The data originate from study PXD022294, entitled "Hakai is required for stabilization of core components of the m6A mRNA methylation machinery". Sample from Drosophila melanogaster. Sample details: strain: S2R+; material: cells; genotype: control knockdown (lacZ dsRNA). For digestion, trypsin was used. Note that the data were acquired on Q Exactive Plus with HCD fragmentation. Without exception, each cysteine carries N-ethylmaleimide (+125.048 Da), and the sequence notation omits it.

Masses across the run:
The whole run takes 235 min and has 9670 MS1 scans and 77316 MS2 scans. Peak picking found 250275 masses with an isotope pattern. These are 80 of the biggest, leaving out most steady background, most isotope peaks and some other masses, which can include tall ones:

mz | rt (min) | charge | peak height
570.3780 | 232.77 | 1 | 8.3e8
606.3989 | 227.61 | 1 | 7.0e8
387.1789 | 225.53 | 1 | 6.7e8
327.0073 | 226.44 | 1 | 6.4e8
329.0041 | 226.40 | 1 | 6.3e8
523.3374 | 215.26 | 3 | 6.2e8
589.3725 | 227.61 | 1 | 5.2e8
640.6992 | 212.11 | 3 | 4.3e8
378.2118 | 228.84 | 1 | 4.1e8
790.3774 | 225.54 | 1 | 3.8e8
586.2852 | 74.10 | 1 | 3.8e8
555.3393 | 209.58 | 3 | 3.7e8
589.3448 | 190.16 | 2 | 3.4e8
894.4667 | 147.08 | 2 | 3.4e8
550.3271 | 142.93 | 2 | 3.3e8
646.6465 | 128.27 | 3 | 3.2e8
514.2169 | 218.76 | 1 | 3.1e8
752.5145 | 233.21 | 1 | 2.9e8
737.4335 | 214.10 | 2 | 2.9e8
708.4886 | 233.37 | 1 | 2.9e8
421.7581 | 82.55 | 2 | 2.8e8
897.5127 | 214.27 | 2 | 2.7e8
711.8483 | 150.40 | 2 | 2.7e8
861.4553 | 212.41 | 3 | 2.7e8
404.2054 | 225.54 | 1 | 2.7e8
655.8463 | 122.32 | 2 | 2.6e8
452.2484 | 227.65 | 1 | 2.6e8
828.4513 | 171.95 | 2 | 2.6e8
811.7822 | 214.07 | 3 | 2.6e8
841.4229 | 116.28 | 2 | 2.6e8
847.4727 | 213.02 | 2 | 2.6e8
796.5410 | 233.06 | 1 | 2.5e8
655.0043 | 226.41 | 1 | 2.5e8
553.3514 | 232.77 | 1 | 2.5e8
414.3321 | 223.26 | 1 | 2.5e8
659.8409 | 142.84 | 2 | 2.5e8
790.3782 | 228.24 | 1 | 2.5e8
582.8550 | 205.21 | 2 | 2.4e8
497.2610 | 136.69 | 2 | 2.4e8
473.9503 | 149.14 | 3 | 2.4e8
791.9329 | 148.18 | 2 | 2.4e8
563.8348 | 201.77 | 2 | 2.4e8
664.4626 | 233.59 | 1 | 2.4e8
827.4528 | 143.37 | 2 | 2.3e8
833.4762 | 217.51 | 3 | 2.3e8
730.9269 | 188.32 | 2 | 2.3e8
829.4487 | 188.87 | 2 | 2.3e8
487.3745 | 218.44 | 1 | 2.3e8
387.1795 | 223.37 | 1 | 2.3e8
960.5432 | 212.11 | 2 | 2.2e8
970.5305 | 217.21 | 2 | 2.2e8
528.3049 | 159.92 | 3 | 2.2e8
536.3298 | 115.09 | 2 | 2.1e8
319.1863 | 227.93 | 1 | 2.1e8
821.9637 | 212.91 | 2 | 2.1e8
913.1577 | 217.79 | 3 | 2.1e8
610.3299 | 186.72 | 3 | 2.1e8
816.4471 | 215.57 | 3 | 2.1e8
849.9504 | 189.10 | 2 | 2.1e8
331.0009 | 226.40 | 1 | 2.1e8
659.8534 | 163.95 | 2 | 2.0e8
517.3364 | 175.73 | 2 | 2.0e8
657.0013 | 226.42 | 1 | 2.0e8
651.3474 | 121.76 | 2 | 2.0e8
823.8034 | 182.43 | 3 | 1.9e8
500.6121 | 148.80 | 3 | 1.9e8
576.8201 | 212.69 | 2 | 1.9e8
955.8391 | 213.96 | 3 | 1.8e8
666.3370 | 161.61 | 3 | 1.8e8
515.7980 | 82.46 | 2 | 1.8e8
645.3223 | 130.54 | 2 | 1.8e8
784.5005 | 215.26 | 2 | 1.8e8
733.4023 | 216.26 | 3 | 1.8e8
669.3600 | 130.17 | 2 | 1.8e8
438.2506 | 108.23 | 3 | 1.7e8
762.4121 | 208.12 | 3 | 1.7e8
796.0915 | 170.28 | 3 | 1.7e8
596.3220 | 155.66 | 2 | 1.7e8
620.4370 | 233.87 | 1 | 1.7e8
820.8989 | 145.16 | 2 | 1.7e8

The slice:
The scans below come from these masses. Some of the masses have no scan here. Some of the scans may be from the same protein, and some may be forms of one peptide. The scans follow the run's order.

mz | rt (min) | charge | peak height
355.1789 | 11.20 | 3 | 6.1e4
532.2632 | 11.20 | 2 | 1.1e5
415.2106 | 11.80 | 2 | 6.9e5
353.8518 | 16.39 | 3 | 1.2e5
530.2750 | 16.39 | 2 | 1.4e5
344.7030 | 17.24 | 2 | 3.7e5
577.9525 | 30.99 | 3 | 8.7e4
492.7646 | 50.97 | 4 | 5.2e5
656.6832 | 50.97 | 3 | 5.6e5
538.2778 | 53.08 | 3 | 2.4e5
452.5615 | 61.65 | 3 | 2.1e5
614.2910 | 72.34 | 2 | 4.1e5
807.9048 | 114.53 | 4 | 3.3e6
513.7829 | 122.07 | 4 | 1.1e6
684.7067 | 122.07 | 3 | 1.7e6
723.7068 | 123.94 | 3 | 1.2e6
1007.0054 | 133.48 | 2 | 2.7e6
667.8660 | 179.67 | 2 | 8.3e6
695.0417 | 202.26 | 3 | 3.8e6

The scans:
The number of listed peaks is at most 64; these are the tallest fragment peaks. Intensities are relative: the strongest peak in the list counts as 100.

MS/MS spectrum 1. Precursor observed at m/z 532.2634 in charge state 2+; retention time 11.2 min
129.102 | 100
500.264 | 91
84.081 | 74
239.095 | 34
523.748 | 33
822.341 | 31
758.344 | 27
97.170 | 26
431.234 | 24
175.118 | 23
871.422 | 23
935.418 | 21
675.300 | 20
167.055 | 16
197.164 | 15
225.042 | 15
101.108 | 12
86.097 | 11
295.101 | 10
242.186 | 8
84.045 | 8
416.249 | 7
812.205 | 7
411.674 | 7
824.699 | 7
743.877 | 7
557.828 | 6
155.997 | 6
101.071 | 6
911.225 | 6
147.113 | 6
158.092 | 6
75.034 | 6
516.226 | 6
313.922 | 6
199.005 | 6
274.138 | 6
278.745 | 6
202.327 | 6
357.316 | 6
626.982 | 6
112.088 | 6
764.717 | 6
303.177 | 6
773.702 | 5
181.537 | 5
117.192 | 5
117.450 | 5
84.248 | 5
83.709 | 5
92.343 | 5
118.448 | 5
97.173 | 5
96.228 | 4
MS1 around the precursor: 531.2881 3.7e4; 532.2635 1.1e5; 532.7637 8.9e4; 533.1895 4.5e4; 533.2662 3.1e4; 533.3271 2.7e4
Interpretation: KIM[+15.9949]EDQQR
Chance of being right: 99%
Peak labels: E-H2O immonium at 84.045, K-NH3 immonium at 84.081, L/I immonium at 86.097, Q immonium at 101.071, a1 at 101.108, R-NH3 immonium at 112.088, y1-NH3 at 158.092, y1 at 175.118, b2 at 242.186, y2 at 303.177, y6^2 at 411.674, y3 at 431.234, prec-CH4SO^2 at 500.264, prec-NH3^2 at 523.748, y5 at 675.300, y6-CH4SO at 758.344, y6 at 822.341, y7-CH4SO at 871.422, y7 at 935.418

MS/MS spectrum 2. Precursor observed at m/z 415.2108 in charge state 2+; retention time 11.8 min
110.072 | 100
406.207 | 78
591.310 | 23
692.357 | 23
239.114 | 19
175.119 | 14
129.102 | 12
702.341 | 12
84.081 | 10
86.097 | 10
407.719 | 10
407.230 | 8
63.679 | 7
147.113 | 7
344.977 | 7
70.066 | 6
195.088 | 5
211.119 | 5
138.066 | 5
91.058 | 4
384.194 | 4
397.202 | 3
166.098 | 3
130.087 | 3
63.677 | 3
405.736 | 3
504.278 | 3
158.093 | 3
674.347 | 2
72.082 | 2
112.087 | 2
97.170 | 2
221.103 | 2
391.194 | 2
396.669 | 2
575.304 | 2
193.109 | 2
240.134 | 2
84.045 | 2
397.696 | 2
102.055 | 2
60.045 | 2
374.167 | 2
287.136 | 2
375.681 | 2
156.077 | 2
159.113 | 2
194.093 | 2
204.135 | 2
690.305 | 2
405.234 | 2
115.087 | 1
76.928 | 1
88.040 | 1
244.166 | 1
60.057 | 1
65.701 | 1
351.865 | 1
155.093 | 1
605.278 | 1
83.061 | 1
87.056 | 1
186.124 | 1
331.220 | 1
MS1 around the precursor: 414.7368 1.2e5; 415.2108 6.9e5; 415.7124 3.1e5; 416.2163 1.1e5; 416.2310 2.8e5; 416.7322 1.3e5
Interpretation: HTSISER
Chance of being right: 99%
Peak labels: S immonium at 60.045, E-H2O immonium at 84.045, L/I immonium at 86.097, E immonium at 102.055, H immonium at 110.072, R-NH3 immonium at 112.087, y1-NH3 at 158.093, y1 at 175.119, a2 at 211.119, b2-H2O at 221.103, b2 at 239.114, y2-NH3 at 287.136, y3-NH3 at 374.167, y3 at 391.194, prec-H2O^2 at 406.207, y4 at 504.278, y5 at 591.310, y6-H2O at 674.347, y6 at 692.357

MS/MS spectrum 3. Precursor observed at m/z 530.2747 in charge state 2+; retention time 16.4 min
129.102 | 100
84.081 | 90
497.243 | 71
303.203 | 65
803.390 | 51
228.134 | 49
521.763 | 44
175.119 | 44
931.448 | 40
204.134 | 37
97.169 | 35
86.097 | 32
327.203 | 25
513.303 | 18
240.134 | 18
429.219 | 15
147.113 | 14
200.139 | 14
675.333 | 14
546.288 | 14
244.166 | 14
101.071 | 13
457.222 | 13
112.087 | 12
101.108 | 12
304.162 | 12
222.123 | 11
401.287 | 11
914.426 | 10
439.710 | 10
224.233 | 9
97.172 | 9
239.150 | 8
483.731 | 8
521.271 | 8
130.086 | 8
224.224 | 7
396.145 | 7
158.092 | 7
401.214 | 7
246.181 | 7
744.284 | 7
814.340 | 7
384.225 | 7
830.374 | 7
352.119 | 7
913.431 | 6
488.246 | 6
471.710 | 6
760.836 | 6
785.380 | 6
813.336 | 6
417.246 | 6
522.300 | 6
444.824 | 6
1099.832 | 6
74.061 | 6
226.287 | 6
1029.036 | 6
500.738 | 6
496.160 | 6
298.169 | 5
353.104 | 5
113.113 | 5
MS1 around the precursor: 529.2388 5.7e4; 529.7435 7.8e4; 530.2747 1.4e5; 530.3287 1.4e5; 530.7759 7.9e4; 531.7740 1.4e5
Interpretation: KQQEELER
Chance of being right: 99%
Peak labels: K-NH3 immonium at 84.081, L/I immonium at 86.097, Q immonium at 101.071, a1 at 101.108, R-NH3 immonium at 112.087, y1-NH3 at 158.092, y1 at 175.119, b2-H2O at 239.150, b2-NH3 at 240.134, y2 at 304.162, y3 at 417.246, y7-H2O^2 at 457.222, prec-H2O^2 at 521.271, prec-NH3^2 at 521.763, y4 at 546.288, y5 at 675.333, y6-H2O at 785.380, y6 at 803.390, y7-H2O at 913.431, y7-NH3 at 914.426, y7 at 931.448

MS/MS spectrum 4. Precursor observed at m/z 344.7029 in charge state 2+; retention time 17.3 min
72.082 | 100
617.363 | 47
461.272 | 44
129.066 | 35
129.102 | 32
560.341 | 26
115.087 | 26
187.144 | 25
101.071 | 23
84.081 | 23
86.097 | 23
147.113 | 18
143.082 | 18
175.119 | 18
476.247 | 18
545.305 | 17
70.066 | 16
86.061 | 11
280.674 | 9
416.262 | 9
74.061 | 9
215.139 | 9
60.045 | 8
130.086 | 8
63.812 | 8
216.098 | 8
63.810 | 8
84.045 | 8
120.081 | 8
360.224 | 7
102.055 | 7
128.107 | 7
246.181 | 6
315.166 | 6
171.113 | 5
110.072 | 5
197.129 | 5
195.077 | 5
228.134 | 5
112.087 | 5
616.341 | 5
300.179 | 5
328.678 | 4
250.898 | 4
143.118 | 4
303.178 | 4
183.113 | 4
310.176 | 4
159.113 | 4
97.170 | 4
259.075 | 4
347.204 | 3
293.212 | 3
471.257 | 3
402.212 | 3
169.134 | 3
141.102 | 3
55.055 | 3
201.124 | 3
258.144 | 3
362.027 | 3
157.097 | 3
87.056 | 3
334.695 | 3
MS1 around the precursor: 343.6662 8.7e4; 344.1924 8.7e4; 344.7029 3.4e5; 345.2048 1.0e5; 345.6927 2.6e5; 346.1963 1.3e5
Interpretation: AGVTNVK
Chance of being right: 99%
Peak labels: V immonium at 72.082, T immonium at 74.061, K-NH3 immonium at 84.081, N immonium at 87.056, a2 at 101.071, b2 at 129.066, y1-H2O at 129.102, y1-NH3 at 130.086, y1 at 147.113, internal GV at 157.097, internal VT-H2O at 183.113, internal VT at 201.124, internal TN at 216.098, b3 at 228.134, y2 at 246.181, internal GVT at 258.144, y5^2 at 280.674, y6-H2O^2 at 300.179, internal VTN at 315.166, y3 at 360.224, y4 at 461.272, y5 at 560.341, y6 at 617.363

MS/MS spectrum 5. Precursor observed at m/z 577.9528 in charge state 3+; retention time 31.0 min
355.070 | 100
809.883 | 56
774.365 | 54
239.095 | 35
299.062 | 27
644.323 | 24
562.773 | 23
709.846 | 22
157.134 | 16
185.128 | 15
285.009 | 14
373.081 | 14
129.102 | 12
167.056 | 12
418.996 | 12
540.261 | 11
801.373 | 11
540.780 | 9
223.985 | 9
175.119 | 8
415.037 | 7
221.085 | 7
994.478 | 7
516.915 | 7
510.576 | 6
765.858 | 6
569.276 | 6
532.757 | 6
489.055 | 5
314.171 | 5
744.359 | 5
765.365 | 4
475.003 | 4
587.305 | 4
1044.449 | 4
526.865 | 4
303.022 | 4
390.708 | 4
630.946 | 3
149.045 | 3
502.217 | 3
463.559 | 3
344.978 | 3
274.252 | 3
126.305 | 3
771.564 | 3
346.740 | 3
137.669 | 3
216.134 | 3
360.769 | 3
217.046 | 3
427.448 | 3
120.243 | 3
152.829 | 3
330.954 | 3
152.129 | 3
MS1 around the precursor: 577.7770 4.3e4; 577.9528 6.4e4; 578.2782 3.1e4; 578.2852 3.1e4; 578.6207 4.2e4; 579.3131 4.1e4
Interpretation: IAEMNAQKEREQER
Chance of being right: 90%
Peak labels: a2 at 157.134, y1 at 175.119, b2 at 185.128, b3 at 314.171, y13^3 at 540.261, y9^2 at 587.305, y10^2 at 644.323, y11^2 at 709.846, y12-H2O^2 at 765.365, y12-NH3^2 at 765.858, y12^2 at 774.365, y13-NH3^2 at 801.373, y13^2 at 809.883

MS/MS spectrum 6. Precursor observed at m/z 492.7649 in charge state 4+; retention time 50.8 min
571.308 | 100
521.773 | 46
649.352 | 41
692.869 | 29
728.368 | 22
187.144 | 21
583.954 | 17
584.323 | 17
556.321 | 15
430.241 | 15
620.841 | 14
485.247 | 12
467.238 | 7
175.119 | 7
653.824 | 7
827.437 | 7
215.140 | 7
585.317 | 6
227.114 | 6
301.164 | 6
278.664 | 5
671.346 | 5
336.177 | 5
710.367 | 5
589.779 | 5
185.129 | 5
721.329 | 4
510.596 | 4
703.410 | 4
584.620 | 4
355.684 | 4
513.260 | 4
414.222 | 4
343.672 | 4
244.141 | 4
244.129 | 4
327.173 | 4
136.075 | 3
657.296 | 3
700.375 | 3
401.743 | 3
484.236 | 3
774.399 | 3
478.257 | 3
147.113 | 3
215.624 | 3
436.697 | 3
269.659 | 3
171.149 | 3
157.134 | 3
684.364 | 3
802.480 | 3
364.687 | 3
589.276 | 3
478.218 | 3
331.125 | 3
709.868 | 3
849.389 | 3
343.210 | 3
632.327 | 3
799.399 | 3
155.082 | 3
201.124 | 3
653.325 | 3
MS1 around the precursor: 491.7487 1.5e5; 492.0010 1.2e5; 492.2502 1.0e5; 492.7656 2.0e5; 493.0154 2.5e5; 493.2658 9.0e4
Interpretation: SRPGSVSGVVSRPGSQPASR
Chance of being right: 99%
Peak labels: internal PG at 155.082, y1 at 175.119, y4^2 at 215.624, b2-NH3 at 227.114, internal GSV at 244.129, b2 at 244.141, b7-H2O^2 at 327.173, b7^2 at 336.177, internal VSR at 343.210, b8-H2O^2 at 355.684, b8^2 at 364.687, b9^2 at 414.222, y4 at 430.241, b5-H2O at 467.238, y9^2 at 478.257, b5 at 485.247, y10-NH3^2 at 513.260, y10^2 at 521.773, y11^2 at 571.308, y12^2 at 620.841, y13^2 at 649.352, b7 at 671.346, y14^2 at 692.869, a8 at 700.375, b8 at 728.368, y8 at 799.399, b9 at 827.437

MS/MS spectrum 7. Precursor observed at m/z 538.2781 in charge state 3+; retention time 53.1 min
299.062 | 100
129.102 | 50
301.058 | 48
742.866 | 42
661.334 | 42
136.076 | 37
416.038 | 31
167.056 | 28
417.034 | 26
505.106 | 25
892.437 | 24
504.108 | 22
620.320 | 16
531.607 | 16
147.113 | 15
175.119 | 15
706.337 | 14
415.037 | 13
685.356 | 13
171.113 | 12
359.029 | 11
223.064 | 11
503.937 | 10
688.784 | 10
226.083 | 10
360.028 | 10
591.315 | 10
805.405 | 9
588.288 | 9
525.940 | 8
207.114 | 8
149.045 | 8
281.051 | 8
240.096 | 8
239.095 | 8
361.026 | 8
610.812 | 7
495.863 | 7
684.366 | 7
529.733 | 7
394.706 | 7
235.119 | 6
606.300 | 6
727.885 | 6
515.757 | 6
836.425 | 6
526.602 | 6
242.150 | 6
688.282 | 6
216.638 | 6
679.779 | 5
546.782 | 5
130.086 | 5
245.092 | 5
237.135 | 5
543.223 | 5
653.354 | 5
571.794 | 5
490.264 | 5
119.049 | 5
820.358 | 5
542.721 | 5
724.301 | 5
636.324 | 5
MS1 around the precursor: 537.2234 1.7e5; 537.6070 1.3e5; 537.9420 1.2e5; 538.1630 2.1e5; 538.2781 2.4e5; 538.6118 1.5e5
Interpretation: KYTQVFNANDRTR
Chance of being right: 99%
Peak labels: Y immonium at 136.076, y1 at 175.119, y3^2 at 216.638, y9^2 at 546.782, y10^2 at 610.812, y5 at 661.334, y12^2 at 742.866

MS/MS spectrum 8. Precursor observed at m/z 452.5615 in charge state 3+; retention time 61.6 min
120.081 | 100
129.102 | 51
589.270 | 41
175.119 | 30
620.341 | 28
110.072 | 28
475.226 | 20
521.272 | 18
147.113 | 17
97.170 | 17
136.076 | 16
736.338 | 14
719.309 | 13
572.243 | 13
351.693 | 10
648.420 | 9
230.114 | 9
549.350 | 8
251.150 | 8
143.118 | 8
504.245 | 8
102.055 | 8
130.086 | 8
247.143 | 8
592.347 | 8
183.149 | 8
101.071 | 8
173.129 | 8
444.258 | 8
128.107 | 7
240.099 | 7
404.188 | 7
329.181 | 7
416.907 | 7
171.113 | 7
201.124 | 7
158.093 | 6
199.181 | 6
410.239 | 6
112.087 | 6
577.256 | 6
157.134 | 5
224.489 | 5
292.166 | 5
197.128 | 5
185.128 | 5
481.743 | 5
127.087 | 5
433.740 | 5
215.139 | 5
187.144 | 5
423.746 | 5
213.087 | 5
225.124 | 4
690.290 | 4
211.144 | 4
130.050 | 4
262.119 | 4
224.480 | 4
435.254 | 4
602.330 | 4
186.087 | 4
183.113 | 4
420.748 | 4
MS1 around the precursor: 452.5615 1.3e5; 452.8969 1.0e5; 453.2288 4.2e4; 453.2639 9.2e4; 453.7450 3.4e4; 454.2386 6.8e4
Interpretation: KYTQVFNANDR
Chance of being right: 99%
Peak labels: Q immonium at 101.071, R-NH3 immonium at 112.087, F immonium at 120.081, Y immonium at 136.076, y1-NH3 at 158.093, y1 at 175.119, internal NA at 186.087, internal TQ at 230.114, internal VF at 247.143, internal FN at 262.119, b2 at 292.166, internal TQV at 329.181, y3 at 404.188, y4 at 475.226, b4-NH3 at 504.245, b4 at 521.272, y5-NH3 at 572.243, y5 at 589.270, a5 at 592.347, b5-H2O at 602.330, b5 at 620.341, y6-NH3 at 719.309, y6 at 736.338

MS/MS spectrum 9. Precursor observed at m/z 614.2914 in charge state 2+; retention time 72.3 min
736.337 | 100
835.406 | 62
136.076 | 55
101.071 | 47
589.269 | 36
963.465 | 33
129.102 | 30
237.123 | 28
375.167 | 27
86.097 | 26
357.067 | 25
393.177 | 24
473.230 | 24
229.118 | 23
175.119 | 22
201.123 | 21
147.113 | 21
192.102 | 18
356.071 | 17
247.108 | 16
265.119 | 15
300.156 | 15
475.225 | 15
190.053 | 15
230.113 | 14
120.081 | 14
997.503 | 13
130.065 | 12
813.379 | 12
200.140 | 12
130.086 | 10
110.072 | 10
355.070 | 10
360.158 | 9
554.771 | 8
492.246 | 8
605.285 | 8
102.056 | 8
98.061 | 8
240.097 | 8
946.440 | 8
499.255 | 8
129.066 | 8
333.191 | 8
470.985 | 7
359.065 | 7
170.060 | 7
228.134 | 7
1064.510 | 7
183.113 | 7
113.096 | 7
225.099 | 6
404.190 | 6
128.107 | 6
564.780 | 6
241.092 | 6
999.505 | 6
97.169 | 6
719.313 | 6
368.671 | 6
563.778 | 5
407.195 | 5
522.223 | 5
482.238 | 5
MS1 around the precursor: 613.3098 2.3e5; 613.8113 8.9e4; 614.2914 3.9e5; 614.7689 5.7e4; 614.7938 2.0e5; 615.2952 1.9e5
Compared with scan 8, this peptide measures about 128.09 Da lighter. Shared peaks include scan 8's y1, y3, y4, y5 and y6. Shifted by that mass: that scan's b4 to 393.177 (b3 here), b5 to 492.246 (b4 here).
Interpretation: YTQVFNANDR
Chance of being right: 99%
Peak labels: Q immonium at 101.071, F immonium at 120.081, Y immonium at 136.076, y1 at 175.119, internal QV-CO at 200.140, internal QV at 228.134, internal TQ at 230.113, a2 at 237.123, b2-H2O at 247.108, b2 at 265.119, y6-NH3^2 at 360.158, y6^2 at 368.671, b3-H2O at 375.167, b3 at 393.177, y3 at 404.190, y8-H2O^2 at 473.230, y4 at 475.225, y8^2 at 482.238, b4 at 492.246, y5 at 589.269, prec-H2O^2 at 605.285, y6-NH3 at 719.313, y6 at 736.337, y7 at 835.406, y8-NH3 at 946.440, y8 at 963.465, y9 at 1064.510
Likely interfering peptide: VEAIYKDMEK (2+, m/z 613.31): y1 at 147.113, b2 at 229.118, b3 at 300.156, y3 at 407.195, y4 at 522.223, y6 at 813.379, y8 at 997.503

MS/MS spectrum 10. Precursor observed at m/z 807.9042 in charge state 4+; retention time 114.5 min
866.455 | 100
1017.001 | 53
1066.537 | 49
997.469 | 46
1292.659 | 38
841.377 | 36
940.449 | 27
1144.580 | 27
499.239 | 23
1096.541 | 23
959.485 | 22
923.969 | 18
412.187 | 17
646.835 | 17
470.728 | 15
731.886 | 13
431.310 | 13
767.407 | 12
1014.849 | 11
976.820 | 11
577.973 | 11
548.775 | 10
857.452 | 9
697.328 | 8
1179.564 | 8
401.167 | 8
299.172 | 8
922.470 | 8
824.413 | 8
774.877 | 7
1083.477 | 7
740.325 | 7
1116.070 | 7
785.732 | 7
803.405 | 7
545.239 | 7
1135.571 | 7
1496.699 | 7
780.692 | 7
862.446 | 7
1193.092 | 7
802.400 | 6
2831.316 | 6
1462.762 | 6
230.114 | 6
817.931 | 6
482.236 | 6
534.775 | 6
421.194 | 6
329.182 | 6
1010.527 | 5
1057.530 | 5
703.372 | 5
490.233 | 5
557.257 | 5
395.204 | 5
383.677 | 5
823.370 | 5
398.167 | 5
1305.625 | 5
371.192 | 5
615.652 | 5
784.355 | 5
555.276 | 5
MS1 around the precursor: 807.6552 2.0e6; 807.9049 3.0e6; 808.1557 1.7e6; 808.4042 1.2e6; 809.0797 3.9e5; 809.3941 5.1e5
Interpretation: HASVSSQSGVGVVDADPTAGLPGQTSFEDKRK via the M+1 peak
Chance of being right: 99%
Peak labels: internal QT at 230.114, internal GVVD at 371.192, b8-H2O^2 at 383.677, b4 at 395.204, internal VDAD at 401.167, b9-H2O^2 at 412.187, b9^2 at 421.194, y3 at 431.310, b10^2 at 470.728, b5 at 482.236, b11-H2O^2 at 490.233, b11^2 at 499.239, b12^2 at 548.775, y16^3 at 577.973, y11^2 at 646.835, b7 at 697.328, y12^2 at 703.372, y13^2 at 731.886, y14^2 at 767.407, b8 at 784.355, prec-NH3^4 at 803.405, y15^2 at 817.931, b9-H2O at 823.370, b9 at 841.377, y16-H2O^2 at 857.452, y16^2 at 866.455, y17^2 at 923.969, b10 at 940.449, y18^2 at 959.485, b11 at 997.469, y8 at 1010.527, b22^2 at 1017.001, y20-H2O^2 at 1057.530, y20^2 at 1066.537, b12 at 1096.541, y21^2 at 1116.070, y22-H2O^2 at 1135.571, y22^2 at 1144.580, y11 at 1292.659, y13 at 1462.762, b16 at 1496.699

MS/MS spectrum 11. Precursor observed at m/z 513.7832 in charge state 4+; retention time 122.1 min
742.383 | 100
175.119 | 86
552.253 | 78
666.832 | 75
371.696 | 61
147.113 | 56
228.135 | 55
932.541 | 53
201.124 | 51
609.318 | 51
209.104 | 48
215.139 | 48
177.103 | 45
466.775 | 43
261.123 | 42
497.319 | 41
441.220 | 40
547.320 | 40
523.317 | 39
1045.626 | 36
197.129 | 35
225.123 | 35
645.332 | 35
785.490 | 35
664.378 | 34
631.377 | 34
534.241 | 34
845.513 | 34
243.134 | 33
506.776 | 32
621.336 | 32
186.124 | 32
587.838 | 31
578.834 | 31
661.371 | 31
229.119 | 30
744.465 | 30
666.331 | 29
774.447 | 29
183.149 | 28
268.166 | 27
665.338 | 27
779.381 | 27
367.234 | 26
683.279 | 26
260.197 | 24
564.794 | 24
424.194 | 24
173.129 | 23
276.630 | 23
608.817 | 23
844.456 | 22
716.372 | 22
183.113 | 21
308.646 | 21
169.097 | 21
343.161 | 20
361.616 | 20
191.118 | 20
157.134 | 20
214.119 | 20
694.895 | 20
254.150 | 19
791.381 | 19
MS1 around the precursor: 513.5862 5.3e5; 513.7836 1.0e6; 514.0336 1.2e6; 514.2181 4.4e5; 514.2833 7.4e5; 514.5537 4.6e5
Interpretation: AHNTQLNVELSTLNEKIK
Chance of being right: 99%
Peak labels: y1 at 147.113, b2 at 209.104, y2 at 260.197, b5^2 at 276.630, internal NVE at 343.161, b4 at 424.194, y8^2 at 466.775, y9^2 at 523.317, b5-H2O at 534.241, b5 at 552.253, y10-H2O^2 at 578.834, y10^2 at 587.838, y5 at 631.377, b6 at 665.338, y6 at 744.465, b7 at 779.381, y7 at 845.513, y8 at 932.541, y9 at 1045.626

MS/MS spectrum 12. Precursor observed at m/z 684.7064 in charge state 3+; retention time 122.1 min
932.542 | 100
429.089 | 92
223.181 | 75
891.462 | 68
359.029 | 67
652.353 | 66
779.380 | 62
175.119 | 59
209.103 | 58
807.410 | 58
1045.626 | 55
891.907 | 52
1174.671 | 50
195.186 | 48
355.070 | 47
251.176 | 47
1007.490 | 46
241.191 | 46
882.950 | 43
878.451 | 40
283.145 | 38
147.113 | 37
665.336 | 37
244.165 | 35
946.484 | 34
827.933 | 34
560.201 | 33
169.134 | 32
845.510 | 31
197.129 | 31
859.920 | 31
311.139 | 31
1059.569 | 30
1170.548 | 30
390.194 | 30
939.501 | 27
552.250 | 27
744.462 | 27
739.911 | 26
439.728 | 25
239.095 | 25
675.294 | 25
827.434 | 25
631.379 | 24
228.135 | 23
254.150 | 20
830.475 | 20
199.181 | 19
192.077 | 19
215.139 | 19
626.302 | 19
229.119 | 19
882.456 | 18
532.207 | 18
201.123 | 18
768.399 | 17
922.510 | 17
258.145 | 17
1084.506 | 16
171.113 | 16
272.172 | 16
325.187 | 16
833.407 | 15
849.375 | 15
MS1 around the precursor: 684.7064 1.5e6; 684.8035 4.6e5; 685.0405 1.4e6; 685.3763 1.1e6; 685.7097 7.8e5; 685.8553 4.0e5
The same neutral mass as scan 11, in a different charge state and at about the same time. Shared peaks include that scan's b6, b7, y1, y5, y6, y7, y8 and y9.
Interpretation: AHNTQLNVELSTLNEKIK
Chance of being right: 99%
Peak labels: y1 at 147.113, b2 at 209.103, b7^2 at 390.194, b8^2 at 439.728, b5 at 552.250, y5 at 631.379, b6 at 665.336, y6 at 744.462, b14^2 at 768.399, b7 at 779.380, y7 at 845.510, b8 at 878.451, y16^2 at 922.510, y8 at 932.542, b9 at 1007.490, y9 at 1045.626, y10 at 1174.671

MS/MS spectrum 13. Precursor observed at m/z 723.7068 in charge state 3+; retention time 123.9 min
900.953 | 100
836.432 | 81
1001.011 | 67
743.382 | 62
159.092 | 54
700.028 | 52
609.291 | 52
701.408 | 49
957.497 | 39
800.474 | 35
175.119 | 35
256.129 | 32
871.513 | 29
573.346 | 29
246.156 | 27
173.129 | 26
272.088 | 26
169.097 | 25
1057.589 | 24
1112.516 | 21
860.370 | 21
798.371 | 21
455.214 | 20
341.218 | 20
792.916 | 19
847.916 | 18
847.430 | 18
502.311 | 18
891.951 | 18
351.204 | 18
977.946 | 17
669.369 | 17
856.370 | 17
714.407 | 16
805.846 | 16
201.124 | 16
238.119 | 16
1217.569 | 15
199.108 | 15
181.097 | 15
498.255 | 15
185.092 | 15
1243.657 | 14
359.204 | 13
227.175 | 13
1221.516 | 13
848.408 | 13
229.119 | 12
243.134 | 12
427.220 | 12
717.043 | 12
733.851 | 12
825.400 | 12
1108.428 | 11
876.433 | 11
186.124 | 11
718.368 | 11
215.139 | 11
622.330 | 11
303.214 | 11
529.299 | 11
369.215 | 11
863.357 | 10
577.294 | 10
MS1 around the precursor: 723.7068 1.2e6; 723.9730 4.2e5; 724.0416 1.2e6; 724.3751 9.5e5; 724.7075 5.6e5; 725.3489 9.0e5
Interpretation: APSIESVNQGEWAVQAAQKR
Chance of being right: 99%
Peak labels: W immonium at 159.092, b2 at 169.097, internal SI-CO at 173.129, y1 at 175.119, internal PS at 185.092, internal SI at 201.124, internal IE-CO at 215.139, b3-H2O at 238.119, internal IE at 243.134, b3 at 256.129, y2 at 303.214, a4 at 341.218, y6^2 at 351.204, b4 at 369.215, internal PSIE at 427.220, b5 at 498.255, y4 at 502.311, y9^2 at 529.299, y5 at 573.346, y11^2 at 622.330, y19^3 at 700.028, y6 at 701.408, y13^2 at 743.382, y14^2 at 792.916, y7 at 800.474, y15^2 at 836.432, y8 at 871.513, y16-H2O^2 at 891.951, y16^2 at 900.953, y17^2 at 957.497, y18^2 at 1001.011, y9 at 1057.589, b11 at 1112.516, y11 at 1243.657

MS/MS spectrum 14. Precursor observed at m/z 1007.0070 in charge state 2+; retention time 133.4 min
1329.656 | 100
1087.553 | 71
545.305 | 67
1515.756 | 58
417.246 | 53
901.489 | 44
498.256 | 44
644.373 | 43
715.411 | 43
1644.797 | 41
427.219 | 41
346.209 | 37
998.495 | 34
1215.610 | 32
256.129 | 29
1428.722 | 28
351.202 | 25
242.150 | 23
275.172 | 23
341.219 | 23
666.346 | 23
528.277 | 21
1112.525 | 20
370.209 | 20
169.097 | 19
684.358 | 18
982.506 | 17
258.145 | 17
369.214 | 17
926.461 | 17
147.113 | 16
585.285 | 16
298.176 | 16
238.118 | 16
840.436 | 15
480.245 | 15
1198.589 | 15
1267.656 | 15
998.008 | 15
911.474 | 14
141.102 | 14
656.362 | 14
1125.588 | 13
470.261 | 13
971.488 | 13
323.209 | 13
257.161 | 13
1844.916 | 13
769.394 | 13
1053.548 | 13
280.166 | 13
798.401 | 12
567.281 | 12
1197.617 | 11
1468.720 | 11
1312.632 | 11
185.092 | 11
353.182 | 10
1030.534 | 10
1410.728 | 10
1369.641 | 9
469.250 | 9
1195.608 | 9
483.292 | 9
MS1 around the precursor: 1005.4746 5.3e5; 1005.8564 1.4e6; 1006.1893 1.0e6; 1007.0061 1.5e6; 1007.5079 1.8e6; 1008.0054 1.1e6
Against scan 13, the neutral mass is about 156.10 Da lighter. The peaks in common include that scan's b2, b3, b4, b5 and b11. Moved by the same mass: scan 13's y2 to 147.113 (y1 here), y4 to 346.209 (y3 here), y5 to 417.246 (y4 here), y6 to 545.305 (y5 here), y7 to 644.373 (y6 here).
Interpretation: APSIESVNQGEWAVQAAQK
Chance of being right: 99%
Peak labels: a2 at 141.102, y1 at 147.113, b2 at 169.097, internal PS at 185.092, b3-H2O at 238.118, b3 at 256.129, y2-H2O at 257.161, y2-NH3 at 258.145, y2 at 275.172, internal PSI-H2O at 280.166, internal PSI at 298.176, a4 at 341.219, y3 at 346.209, b4-H2O at 351.202, b4 at 369.214, internal AVQA at 370.209, y4 at 417.246, internal PSIE at 427.219, a5 at 470.261, b5-H2O at 480.245, b5 at 498.256, y5-NH3 at 528.277, y5 at 545.305, b6-H2O at 567.281, b6 at 585.285, y6 at 644.373, a7 at 656.362, b7-H2O at 666.346, b7 at 684.358, y7 at 715.411, b8 at 798.401, y8 at 901.489, b9 at 926.461, y18^2 at 971.488, prec-H2O^2 at 998.008, prec-NH3^2 at 998.495, y9 at 1030.534, y10 at 1087.553, b11 at 1112.525, y11-NH3 at 1198.589, y11 at 1215.610, y12-NH3 at 1312.632, y12 at 1329.656, b13 at 1369.641, y13 at 1428.722, b14 at 1468.720, y14 at 1515.756, y15 at 1644.797, y17 at 1844.916

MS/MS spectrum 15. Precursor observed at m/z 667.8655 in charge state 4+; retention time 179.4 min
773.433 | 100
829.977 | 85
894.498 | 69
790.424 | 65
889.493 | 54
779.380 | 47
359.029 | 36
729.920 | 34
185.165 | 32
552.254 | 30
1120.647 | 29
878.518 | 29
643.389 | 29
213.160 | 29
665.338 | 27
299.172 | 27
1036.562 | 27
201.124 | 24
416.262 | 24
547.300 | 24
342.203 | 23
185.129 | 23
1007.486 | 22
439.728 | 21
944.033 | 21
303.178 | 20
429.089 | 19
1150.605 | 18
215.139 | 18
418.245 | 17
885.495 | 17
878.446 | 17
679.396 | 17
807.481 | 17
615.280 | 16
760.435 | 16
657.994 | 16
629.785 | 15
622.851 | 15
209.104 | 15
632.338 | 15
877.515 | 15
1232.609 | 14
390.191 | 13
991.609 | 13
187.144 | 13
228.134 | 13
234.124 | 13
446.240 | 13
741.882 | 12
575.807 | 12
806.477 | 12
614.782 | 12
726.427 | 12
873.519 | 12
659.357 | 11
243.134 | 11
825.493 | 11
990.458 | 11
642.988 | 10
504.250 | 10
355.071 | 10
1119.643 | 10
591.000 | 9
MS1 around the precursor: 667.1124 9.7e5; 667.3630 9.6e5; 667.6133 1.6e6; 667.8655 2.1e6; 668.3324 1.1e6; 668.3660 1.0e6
Interpretation: AHNTQLNVELSTLNEKIKELSQR via the M+3 peak
Chance of being right: 98%
Peak labels: internal TL-CO at 187.144, internal LS at 201.124, b2 at 209.104, internal TL at 215.139, internal LN at 228.134, internal EL at 243.134, y2 at 303.178, internal VEL at 342.203, b7^2 at 390.191, b8^2 at 439.728, b9^2 at 504.250, b5 at 552.254, y10^2 at 622.851, y5 at 632.338, b6 at 665.338, y11^2 at 679.396, y12^2 at 729.920, y6 at 760.435, y13^2 at 773.433, b7 at 779.380, y14^2 at 829.977, y7 at 873.519, b8 at 878.446, y15-H2O^2 at 885.495, y15^2 at 894.498, y16^2 at 944.033, b9-NH3 at 990.458, b9 at 1007.486

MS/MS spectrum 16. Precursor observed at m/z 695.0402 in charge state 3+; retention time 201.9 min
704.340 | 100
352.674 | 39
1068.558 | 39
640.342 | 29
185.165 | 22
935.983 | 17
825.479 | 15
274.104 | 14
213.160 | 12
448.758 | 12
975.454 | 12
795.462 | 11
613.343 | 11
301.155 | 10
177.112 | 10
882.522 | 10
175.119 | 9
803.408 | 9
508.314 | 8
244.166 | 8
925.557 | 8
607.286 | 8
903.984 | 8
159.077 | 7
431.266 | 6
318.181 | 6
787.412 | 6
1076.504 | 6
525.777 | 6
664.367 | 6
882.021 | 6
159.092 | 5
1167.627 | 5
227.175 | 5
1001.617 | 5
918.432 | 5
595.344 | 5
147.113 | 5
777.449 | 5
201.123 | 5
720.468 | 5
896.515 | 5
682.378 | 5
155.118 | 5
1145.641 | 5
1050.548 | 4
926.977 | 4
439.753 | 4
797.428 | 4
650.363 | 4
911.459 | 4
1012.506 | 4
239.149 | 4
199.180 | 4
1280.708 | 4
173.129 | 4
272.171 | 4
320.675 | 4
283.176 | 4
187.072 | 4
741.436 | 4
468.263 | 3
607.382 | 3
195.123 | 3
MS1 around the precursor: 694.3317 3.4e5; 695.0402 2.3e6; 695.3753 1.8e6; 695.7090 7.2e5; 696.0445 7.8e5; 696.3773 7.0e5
Interpretation: VLPPSLLSSLTGDVPSM[+15.9949]TPR
Chance of being right: 99%
Peak labels: internal TG at 159.077, internal SL-CO at 173.129, y1 at 175.119, a2 at 185.165, internal LL-CO at 199.180, internal SL at 201.123, b2 at 213.160, internal LL at 227.175, y2 at 272.171, internal TGD at 274.104, y6-CH4SO^2 at 320.675, y6^2 at 352.674, internal PPSLL at 508.314, internal PPSLLS at 595.344, y5 at 607.286, b6 at 607.382, y6-CH4SO at 640.342, y6 at 704.340, b7 at 720.468, y7 at 803.408, y18-CH4SO^2 at 903.984, y9-CH4SO at 911.459, y8 at 918.432, y18-H2O^2 at 926.977, y18^2 at 935.983, y9 at 975.454, y10-CH4SO at 1012.506, y10 at 1076.504, b13 at 1280.708

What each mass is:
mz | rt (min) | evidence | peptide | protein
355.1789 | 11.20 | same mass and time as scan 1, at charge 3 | KIM[+15.9949]EDQQR | Dap160
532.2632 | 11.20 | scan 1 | KIM[+15.9949]EDQQR | Dap160
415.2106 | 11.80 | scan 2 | HTSISER | Dap160
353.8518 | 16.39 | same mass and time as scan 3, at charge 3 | KQQEELER | Dap160
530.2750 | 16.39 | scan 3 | KQQEELER | Dap160
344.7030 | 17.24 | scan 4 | AGVTNVK | Dap160
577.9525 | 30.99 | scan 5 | IAEMNAQKEREQER | Dap160
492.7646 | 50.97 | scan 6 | SRPGSVSGVVSRPGSQPASR | Dap160
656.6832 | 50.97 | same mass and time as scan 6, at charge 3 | SRPGSVSGVVSRPGSQPASR | Dap160
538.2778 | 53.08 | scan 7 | KYTQVFNANDRTR | Dap160
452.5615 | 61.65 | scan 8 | KYTQVFNANDR | Dap160
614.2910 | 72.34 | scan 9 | YTQVFNANDR | Dap160
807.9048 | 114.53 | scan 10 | HASVSSQSGVGVVDADPTAGLPGQTSFEDKRK via the M+1 peak | Dap160
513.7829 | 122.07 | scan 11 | AHNTQLNVELSTLNEKIK | Dap160
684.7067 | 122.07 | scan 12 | AHNTQLNVELSTLNEKIK | Dap160
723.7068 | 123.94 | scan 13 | APSIESVNQGEWAVQAAQKR | Dap160
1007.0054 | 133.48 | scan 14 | APSIESVNQGEWAVQAAQK | Dap160
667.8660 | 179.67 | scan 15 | AHNTQLNVELSTLNEKIKELSQR via the M+3 peak | Dap160
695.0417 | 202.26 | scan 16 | VLPPSLLSSLTGDVPSM[+15.9949]TPR | Dap160

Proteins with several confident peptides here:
- Scans 1, 2, 3, 4, 5, 6, 7, 8, 9, 10, 11, 12, 13, 14, 15 and 16: 15 peptides of Dynamin associated protein 160, isoform B (Dap160, Q8INU2). These scans cover residues 90-109, 167-206, 283-334, 349-356, 383-390, 433-446, 452-474 and 480-486 of its 1014 residues.